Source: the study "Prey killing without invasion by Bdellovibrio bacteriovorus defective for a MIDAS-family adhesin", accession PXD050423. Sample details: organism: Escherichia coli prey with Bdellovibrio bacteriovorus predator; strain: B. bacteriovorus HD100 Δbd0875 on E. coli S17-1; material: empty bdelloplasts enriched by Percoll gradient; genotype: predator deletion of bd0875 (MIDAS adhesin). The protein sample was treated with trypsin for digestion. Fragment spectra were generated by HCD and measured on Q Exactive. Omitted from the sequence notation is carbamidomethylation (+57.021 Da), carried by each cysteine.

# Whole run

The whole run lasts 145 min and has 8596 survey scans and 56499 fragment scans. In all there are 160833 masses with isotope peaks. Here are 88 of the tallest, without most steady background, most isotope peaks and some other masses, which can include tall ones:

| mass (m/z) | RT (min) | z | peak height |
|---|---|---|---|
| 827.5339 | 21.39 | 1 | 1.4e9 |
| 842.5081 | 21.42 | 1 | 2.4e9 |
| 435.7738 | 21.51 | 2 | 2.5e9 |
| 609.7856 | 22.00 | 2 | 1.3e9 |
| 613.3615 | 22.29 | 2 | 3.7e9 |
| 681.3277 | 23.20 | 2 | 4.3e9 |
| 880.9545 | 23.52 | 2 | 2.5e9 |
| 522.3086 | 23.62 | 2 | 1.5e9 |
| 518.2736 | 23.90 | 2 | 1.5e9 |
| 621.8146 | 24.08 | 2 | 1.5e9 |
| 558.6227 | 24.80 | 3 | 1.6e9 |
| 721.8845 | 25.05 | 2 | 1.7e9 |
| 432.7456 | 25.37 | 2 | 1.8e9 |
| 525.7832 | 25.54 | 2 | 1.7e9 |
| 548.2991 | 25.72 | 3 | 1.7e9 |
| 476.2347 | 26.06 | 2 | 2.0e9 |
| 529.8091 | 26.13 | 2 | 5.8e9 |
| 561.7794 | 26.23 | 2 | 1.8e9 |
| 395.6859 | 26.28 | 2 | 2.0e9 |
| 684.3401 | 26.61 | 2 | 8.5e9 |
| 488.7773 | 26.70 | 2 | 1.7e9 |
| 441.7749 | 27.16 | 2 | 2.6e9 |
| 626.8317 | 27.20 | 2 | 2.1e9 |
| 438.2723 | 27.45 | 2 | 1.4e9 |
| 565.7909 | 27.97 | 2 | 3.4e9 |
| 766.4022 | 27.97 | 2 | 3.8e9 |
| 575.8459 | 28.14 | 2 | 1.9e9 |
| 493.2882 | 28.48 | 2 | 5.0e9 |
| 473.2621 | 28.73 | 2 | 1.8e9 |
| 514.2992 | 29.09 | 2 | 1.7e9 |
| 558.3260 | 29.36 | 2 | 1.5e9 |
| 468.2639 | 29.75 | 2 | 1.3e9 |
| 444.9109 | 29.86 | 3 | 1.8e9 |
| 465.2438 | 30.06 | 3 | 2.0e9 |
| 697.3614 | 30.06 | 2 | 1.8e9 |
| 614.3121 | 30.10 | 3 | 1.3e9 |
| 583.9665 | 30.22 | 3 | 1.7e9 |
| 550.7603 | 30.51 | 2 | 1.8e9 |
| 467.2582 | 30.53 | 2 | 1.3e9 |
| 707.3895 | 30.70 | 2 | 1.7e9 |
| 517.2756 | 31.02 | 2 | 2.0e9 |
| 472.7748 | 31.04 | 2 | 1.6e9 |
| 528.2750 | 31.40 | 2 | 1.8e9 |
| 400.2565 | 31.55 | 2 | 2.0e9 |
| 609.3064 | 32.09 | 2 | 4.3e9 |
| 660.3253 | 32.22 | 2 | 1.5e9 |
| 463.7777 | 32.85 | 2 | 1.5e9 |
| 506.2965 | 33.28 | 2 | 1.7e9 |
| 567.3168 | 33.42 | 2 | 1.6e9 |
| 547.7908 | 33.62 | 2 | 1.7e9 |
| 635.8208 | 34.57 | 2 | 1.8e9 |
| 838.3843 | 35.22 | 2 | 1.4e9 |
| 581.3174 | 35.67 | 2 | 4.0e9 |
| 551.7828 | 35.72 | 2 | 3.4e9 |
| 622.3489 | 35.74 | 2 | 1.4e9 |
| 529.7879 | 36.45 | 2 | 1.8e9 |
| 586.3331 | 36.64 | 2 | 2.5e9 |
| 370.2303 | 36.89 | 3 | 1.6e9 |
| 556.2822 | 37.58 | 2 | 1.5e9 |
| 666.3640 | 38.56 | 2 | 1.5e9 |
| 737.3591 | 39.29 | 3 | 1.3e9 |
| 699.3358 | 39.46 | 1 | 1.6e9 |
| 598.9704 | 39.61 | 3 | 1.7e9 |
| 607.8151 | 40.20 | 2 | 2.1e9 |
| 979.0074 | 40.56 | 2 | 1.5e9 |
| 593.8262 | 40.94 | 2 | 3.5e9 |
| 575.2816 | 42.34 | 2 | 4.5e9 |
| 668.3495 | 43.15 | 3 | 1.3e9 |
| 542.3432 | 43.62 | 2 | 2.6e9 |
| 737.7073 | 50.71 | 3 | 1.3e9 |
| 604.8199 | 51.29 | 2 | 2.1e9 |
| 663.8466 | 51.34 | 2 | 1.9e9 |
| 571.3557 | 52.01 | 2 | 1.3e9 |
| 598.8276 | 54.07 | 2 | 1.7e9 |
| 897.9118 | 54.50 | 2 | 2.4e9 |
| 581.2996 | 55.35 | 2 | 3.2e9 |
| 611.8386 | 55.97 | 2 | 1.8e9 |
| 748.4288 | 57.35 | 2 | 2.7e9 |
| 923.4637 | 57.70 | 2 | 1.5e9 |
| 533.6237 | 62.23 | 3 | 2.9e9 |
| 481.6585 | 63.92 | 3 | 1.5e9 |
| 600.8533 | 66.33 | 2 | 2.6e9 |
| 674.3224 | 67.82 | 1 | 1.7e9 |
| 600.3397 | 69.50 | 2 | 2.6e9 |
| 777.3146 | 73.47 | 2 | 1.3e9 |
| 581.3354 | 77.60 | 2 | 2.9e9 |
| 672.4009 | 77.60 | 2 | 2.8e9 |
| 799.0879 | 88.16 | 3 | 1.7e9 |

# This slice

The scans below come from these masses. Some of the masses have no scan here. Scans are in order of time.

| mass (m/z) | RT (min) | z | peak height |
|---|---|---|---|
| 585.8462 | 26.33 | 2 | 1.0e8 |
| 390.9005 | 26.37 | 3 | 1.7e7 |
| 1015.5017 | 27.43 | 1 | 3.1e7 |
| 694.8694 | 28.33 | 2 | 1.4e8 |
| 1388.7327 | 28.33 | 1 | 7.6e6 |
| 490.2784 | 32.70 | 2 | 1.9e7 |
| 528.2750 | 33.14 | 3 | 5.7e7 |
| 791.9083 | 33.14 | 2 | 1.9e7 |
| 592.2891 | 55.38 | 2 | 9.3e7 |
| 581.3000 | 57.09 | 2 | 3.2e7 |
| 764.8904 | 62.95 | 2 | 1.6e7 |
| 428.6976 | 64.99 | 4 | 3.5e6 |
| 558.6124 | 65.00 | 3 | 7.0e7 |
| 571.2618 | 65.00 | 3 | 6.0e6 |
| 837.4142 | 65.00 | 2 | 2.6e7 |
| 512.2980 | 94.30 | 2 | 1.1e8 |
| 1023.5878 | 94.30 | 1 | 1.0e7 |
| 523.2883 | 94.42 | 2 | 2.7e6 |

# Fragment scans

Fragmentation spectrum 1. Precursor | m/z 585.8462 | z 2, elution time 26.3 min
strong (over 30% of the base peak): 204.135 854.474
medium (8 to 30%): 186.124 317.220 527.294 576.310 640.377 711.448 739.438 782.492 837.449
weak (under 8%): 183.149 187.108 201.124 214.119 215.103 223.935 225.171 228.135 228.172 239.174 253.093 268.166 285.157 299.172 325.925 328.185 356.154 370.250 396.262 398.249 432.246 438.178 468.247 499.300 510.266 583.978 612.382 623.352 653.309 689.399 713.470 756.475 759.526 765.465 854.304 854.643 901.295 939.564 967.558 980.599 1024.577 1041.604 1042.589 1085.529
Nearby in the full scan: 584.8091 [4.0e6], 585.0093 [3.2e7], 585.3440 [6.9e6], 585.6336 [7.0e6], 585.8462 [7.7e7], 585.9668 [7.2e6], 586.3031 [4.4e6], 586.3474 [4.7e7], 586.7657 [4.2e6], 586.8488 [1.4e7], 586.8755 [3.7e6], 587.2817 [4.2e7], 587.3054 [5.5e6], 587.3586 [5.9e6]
ID: RLGAEIVDLGK (99%)
What each peak is:
| m/z | ion |
|---|---|
| 186.12 | y2-18 |
| 187.11 | y2-17 |
| 204.14 | y2 |
| 215.10 | int VD |
| 317.22 | y3 |
| 328.19 | int IVD |
| 398.25 | b4 |
| 432.25 | y4 |
| 499.30 | a5 |
| 510.27 | b5-17 |
| 527.29 | b5 |
| 612.38 | a6 |
| 623.35 | b6-17 |
| 640.38 | b6 |
| 837.45 | b8-17 |
| 854.47 | b8 |
| 939.56 | a9 |
| 967.56 | b9 |
| 1024.58 | b10 |

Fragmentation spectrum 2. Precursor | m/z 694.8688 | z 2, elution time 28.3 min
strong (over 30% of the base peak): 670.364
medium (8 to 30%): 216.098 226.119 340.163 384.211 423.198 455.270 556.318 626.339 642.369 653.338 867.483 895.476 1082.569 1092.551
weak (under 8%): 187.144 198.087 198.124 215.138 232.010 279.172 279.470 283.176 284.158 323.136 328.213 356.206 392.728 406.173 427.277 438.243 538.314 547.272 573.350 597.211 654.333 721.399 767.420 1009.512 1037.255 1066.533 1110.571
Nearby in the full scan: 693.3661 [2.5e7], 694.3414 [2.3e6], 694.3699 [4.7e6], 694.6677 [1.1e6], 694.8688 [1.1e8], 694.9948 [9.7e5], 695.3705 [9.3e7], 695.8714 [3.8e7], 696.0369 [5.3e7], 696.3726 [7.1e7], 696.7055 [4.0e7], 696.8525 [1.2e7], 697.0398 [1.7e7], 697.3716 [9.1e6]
ID: RQAVTNPQNTLF (99%)
What each peak is:
| m/z | ion |
|---|---|
| 187.14 | int TL-28 |
| 198.09 | int TN-18 |
| 198.12 | int PQ-28 |
| 215.14 | int TL |
| 216.10 | int TN |
| 226.12 | int PQ |
| 279.17 | y2 |
| 328.21 | a3 |
| 340.16 | int NPQ |
| 356.21 | b3 |
| 384.21 | b7^2 |
| 427.28 | a4 |
| 438.24 | b4-17 |
| 455.27 | b4 |
| 538.31 | b5-18 |
| 547.27 | b10-17^2 |
| 556.32 | b5 |
| 642.37 | a6 |
| 653.34 | b6-17 |
| 670.36 | b6 |
| 767.42 | b7 |
| 867.48 | a8 |
| 895.48 | b8 |
| 1009.51 | b9 |
| 1082.57 | a10 |
| 1092.55 | b10-18 |
| 1110.57 | b10 |

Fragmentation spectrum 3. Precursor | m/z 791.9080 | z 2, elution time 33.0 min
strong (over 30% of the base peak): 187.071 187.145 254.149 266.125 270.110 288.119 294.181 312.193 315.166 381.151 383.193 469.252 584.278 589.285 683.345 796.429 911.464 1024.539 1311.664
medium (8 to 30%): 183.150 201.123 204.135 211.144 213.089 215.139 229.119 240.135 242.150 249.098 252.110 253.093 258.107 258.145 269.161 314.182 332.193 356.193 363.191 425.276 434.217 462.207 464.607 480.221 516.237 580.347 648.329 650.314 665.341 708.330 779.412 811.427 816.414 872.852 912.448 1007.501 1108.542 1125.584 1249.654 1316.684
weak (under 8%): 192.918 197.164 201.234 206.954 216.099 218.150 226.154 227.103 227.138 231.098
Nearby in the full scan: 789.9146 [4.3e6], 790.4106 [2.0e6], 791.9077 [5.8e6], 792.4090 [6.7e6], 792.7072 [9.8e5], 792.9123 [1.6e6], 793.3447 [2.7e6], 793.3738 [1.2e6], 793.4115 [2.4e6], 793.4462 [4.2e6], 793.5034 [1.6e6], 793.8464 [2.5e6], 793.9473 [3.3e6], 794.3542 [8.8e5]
ID: ASLGETIDIVDHQGK (99%)
What each peak is:
| m/z | ion |
|---|---|
| 187.07 | int GE |
| 187.15 | int TI-28 |
| 201.12 | int SL |
| 204.14 | y2 |
| 213.09 | int ET-18 |
| 215.14 | int TI |
| 229.12 | int ID |
| 231.10 | int ET |
| 240.14 | int SLG-18 |
| 253.09 | int DH |
| 254.15 | b3-18 |
| 258.15 | int SLG |
| 266.13 | int HQ |
| 270.11 | int GET-18 |
| 288.12 | int GET |
| 314.18 | y3-18 |
| 315.17 | y3-17 |
| 332.19 | y3 |
| 381.15 | int DHQ |
| 469.25 | y4 |
| 480.22 | int VDHQ |
| 584.28 | y5 |
| 665.34 | y6-18 |
| 683.35 | y6 |
| 779.41 | y7-17 |
| 796.43 | y7 |
| 911.46 | y8 |
| 1007.50 | y9-17 |
| 1024.54 | y9 |
| 1125.58 | y10 |
| 1311.66 | y12 |

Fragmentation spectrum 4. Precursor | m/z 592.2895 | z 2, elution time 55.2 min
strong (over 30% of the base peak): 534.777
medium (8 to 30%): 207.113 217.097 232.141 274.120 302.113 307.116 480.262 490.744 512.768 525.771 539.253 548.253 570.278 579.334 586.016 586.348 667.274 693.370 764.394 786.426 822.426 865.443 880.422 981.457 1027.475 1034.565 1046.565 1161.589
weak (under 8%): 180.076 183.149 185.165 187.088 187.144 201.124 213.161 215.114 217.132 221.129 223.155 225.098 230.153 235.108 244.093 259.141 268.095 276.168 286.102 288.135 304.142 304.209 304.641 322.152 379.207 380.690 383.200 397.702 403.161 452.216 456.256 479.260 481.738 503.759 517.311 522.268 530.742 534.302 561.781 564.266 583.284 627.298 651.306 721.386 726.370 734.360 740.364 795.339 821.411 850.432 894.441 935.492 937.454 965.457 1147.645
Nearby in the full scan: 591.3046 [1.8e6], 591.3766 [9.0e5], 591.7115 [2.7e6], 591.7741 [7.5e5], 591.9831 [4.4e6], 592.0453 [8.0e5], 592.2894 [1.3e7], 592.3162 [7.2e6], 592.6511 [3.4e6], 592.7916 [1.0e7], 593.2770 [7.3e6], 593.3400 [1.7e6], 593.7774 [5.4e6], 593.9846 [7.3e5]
ID: DWTIEQITR, carrying a sodium ion in place of a proton (+21.982 Da) at an undetermined site (90%)
What each peak is:
| m/z | ion |
|---|---|
| 259.14 | y2-17 |
| 274.12 | a2 |
| 276.17 | y2 |
| 302.11 | b2 |
| 403.16 | b3 |
| 517.31 | y4 |
| 525.77 | y8-18^2 |
| 534.78 | y8^2 |
| 583.28 | p-18^2 |
| 651.31 | y5-17 |
| 667.27 | b5 |
| 764.39 | y6-17 |
| 795.34 | b6 |
| 865.44 | y7-17 |

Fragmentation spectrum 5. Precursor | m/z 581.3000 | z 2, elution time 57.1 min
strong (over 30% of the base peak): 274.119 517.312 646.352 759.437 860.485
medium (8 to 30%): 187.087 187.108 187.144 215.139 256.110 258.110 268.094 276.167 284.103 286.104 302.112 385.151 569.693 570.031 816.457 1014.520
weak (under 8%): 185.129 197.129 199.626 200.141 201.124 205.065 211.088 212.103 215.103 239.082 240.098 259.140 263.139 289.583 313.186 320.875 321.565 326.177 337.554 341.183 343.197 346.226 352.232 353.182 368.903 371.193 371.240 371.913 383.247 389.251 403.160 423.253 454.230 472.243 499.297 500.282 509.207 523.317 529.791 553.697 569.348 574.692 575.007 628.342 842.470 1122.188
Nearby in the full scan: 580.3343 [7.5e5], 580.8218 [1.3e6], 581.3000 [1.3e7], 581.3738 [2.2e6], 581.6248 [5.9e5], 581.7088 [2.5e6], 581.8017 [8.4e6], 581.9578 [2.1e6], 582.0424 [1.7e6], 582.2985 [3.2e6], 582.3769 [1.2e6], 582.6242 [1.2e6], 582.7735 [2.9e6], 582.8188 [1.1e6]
Relative to scan 4, this peptide measures about 21.98 Da lighter. Recurring here: scan 4's b2, b3, y2 and y4.
ID: DWTIEQITR (99%)
What each peak is:
| m/z | ion |
|---|---|
| 187.14 | int TI-28 |
| 197.13 | int TI-18 |
| 215.14 | int TI |
| 240.10 | int EQ-18 |
| 258.11 | int EQ |
| 259.14 | y2-17 |
| 274.12 | a2 |
| 276.17 | y2 |
| 284.10 | b2-18 |
| 302.11 | b2 |
| 343.20 | int QIT |
| 353.18 | int IEQ-18 |
| 371.19 | int IEQ |
| 371.24 | y3-18 |
| 385.15 | b3-18 |
| 389.25 | y3 |
| 403.16 | b3 |
| 472.24 | int TIEQ |
| 499.30 | y4-18 |
| 500.28 | y4-17 |
| 517.31 | y4 |
| 628.34 | y5-18 |
| 646.35 | y5 |
| 759.44 | y6 |
| 842.47 | y7-18 |
| 860.49 | y7 |

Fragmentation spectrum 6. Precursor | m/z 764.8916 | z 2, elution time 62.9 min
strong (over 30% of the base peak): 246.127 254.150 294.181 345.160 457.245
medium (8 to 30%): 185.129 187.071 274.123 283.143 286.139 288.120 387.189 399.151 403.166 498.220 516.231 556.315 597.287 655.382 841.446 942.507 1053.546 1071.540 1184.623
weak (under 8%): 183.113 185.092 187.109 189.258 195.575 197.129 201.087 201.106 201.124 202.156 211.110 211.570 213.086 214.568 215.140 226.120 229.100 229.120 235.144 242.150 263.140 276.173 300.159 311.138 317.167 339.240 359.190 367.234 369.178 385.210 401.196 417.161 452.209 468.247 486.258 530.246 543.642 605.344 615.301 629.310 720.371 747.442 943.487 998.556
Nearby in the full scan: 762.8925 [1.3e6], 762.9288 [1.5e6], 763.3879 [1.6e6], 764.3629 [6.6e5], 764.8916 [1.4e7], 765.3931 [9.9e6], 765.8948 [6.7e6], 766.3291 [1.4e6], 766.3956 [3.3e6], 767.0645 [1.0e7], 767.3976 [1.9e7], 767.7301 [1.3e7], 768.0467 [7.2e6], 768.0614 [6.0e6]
ID: ALCIETGEVVYFK (99%)
What each peak is:
| m/z | ion |
|---|---|
| 185.13 | b2 |
| 276.17 | y2-18 |
| 286.14 | int GEV |
| 288.12 | int ETG |
| 294.18 | y2 |
| 317.17 | a3 |
| 345.16 | b3 |
| 385.21 | int GEVV |
| 387.19 | int TGEV |
| 403.17 | int CIE |
| 417.16 | int ETGE |
| 457.25 | y3 |
| 556.32 | y4 |
| 655.38 | y5 |
| 720.37 | y12-18^2 |
| 841.45 | y7 |
| 1071.54 | y9 |
| 1184.62 | y10 |

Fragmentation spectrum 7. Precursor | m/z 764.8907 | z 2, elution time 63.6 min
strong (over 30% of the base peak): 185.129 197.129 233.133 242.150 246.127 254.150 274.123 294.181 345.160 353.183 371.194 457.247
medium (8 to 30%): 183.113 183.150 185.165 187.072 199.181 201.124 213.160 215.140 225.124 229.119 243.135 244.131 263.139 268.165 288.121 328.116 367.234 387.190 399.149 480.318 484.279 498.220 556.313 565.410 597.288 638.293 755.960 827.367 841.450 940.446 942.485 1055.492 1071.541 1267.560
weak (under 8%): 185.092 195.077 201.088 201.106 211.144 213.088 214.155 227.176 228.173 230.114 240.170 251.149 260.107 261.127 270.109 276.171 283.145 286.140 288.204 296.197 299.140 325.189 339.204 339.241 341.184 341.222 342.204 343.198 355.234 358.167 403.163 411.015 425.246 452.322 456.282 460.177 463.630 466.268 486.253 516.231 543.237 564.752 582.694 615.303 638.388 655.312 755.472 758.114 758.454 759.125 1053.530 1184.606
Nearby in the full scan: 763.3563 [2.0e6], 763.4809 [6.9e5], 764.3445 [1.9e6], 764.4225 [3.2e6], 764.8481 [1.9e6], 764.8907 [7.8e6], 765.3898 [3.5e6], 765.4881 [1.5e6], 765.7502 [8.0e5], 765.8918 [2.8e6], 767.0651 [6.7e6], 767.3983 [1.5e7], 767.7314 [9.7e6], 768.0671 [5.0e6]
The same precursor as scan 6. Recurring here: scan 6's b2, b3, y2, y3, y4, y7, y9 and y10.
ID: ALCIETGEVVYFK (99%)
What each peak is:
| m/z | ion |
|---|---|
| 185.13 | b2 |
| 276.17 | y2-18 |
| 294.18 | y2 |
| 345.16 | b3 |
| 457.25 | y3 |
| 556.31 | y4 |
| 841.45 | y7 |
| 942.49 | y8 |
| 1053.53 | y9-18 |
| 1071.54 | y9 |
| 1184.61 | y10 |

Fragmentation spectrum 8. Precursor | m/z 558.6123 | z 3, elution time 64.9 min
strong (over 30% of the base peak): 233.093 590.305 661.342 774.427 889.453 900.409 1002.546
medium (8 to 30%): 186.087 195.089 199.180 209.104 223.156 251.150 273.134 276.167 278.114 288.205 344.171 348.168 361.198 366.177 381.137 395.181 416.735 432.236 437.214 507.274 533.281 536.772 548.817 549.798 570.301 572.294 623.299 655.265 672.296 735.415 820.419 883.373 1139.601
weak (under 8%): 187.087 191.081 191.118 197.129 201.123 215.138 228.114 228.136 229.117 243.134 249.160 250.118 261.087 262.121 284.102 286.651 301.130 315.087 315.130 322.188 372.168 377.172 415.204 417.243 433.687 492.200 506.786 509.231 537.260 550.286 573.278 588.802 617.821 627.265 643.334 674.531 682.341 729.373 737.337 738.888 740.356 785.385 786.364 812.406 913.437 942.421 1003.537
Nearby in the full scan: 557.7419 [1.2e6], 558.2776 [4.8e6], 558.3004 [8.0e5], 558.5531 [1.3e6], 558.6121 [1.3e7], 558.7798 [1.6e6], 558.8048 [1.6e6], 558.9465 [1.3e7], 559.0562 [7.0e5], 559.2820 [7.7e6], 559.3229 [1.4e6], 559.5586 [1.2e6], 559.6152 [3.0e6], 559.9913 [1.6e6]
ID: YNWAHLDIAGTAWR (99%)
What each peak is:
| m/z | ion |
|---|---|
| 201.12 | int LD-28 |
| 209.10 | int AH |
| 223.16 | int HL-28 |
| 229.12 | int LD |
| 250.12 | a2 |
| 251.15 | int HL |
| 261.09 | b2-17 |
| 273.13 | int NW-28 |
| 278.11 | b2 |
| 286.65 | y5-18^2 |
| 301.13 | int NW |
| 322.19 | int AHL |
| 344.17 | y2-17 |
| 361.20 | y2 |
| 366.18 | int HLD |
| 372.17 | int NWA |
| 395.18 | int WAH |
| 415.20 | y3-17 |
| 432.24 | y3 |
| 437.21 | int AHLD |
| 533.28 | y4 |
| 570.30 | y10^2 |
| 572.29 | y5-18 |
| 573.28 | y5-17 |
| 590.31 | y5 |
| 643.33 | y6-18 |
| 655.27 | b5-17 |
| 661.34 | y6 |
| 672.30 | b5 |
| 774.43 | y7 |
| 883.37 | b7-17 |
| 889.45 | y8 |
| 900.41 | b7 |
| 1002.55 | y9 |
| 1139.60 | y10 |

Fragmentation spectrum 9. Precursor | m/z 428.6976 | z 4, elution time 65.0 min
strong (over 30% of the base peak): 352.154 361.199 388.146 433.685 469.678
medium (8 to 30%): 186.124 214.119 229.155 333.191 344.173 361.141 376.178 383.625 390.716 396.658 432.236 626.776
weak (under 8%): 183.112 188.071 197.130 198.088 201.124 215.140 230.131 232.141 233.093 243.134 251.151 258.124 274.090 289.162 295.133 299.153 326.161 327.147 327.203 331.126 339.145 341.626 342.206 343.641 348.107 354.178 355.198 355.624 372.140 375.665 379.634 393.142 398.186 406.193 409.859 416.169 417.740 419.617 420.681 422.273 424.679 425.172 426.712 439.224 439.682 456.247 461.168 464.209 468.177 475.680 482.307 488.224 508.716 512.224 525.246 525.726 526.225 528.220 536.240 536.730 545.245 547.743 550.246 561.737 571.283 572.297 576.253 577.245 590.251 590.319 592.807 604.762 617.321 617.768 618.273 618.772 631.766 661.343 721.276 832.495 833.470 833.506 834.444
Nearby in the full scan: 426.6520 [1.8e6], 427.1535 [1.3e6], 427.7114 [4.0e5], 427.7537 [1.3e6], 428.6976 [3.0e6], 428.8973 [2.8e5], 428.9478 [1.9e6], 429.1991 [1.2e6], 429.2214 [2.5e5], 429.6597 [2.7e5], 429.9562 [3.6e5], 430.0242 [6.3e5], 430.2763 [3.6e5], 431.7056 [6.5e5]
Compared with scan 8, the neutral mass is about 37.95 Da heavier. The peaks in common include scan 8's y2, y3 and y6.
ID: YNWAHLDIAGTAWR plus a calcium ion in place of two protons (+37.947 Da), site not determined (90%)
What each peak is:
| m/z | ion |
|---|---|
| 344.17 | y2-17 |
| 361.20 | y2 |
| 432.24 | y3 |
| 461.17 | b7-17^2 |
| 464.21 | y8^2 |
| 469.68 | b7^2 |
| 526.23 | b8^2 |
| 561.74 | b9^2 |
| 572.30 | y5-18 |
| 590.25 | b10^2 |
| 631.77 | b11-18^2 |
| 661.34 | y6 |

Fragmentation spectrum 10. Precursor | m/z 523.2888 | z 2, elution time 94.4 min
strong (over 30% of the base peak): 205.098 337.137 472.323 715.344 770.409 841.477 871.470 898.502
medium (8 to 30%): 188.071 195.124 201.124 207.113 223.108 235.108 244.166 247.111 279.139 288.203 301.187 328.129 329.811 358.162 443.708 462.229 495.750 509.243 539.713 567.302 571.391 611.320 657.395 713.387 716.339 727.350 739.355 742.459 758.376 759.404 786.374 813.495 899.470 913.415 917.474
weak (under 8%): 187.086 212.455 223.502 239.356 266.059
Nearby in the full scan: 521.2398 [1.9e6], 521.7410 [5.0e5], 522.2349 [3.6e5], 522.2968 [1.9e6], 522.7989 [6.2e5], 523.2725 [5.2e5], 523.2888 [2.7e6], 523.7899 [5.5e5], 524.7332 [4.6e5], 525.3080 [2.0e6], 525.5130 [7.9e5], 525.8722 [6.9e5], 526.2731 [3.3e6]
ID: FGFLLDALK plus a sodium ion in place of a proton (+21.982 Da), site not determined (90%)
What each peak is:
| m/z | ion |
|---|---|
| 187.09 | b2-18 |
| 205.10 | b2 |
| 715.34 | b6 |
| 786.37 | b7 |
| 841.48 | y7 |
| 871.47 | a8 |
| 898.50 | y8 |
| 899.47 | b8 |

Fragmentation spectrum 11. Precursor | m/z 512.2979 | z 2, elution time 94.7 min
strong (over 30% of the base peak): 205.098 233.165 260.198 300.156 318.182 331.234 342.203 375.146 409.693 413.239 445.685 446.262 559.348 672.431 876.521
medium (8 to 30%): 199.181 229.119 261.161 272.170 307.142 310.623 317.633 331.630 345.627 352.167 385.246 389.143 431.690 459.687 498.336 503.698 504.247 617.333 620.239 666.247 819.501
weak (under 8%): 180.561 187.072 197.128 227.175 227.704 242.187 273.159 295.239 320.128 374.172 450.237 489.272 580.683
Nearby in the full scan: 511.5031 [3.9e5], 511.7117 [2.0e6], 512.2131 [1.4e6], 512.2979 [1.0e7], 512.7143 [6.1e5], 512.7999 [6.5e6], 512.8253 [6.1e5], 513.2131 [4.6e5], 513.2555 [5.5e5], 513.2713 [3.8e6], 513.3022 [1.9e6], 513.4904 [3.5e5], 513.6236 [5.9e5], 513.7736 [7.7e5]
Relative to scan 10, the neutral mass is about 21.98 Da lighter. Shared peaks include that scan's b2. Shifted by that mass: that scan's y7 to 819.50, y8 to 876.52.
ID: FGFLLDALK (99%)
What each peak is:
| m/z | ion |
|---|---|
| 187.07 | int DA |
| 199.18 | int LL-28 |
| 205.10 | b2 |
| 227.18 | int LL |
| 229.12 | int LD |
| 233.17 | int FL-28 |
| 242.19 | y2-18 |
| 260.20 | y2 |
| 261.16 | int FL |
| 300.16 | int LDA |
| 318.18 | int GFL |
| 331.23 | y3 |
| 342.20 | int LLD |
| 352.17 | b3 |
| 413.24 | int LLDA |
| 446.26 | y4 |
| 489.27 | int FLLD |
| 559.35 | y5 |
| 672.43 | y6 |
| 819.50 | y7 |
| 876.52 | y8 |

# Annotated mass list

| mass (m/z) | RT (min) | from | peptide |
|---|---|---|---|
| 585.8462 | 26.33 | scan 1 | RLGAEIVDLGK |
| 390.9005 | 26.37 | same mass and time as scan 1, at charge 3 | RLGAEIVDLGK |
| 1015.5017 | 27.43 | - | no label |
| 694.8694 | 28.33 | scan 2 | RQAVTNPQNTLF |
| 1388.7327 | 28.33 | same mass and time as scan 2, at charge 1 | RQAVTNPQNTLF |
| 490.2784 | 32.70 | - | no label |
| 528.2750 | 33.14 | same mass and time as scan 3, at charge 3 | ASLGETIDIVDHQGK |
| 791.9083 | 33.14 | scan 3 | ASLGETIDIVDHQGK |
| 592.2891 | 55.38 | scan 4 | DWTIEQITR, carrying a sodium ion in place of a proton (+21.982 Da) at an undetermined site |
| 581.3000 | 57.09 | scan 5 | DWTIEQITR |
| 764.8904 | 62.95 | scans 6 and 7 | ALCIETGEVVYFK |
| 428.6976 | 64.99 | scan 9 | YNWAHLDIAGTAWR and a calcium ion in place of two protons (+37.947 Da), position not fixed by the fragments |
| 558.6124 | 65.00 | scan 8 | YNWAHLDIAGTAWR |
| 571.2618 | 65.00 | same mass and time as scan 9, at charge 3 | YNWAHLDIAGTAWR plus a calcium ion in place of two protons (+37.947 Da), site not determined |
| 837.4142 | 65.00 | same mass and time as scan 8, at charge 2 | YNWAHLDIAGTAWR |
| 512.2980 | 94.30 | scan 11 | FGFLLDALK |
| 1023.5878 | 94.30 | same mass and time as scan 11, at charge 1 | FGFLLDALK |
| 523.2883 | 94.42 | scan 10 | FGFLLDALK with a sodium ion in place of a proton (+21.982 Da); the site is not settled |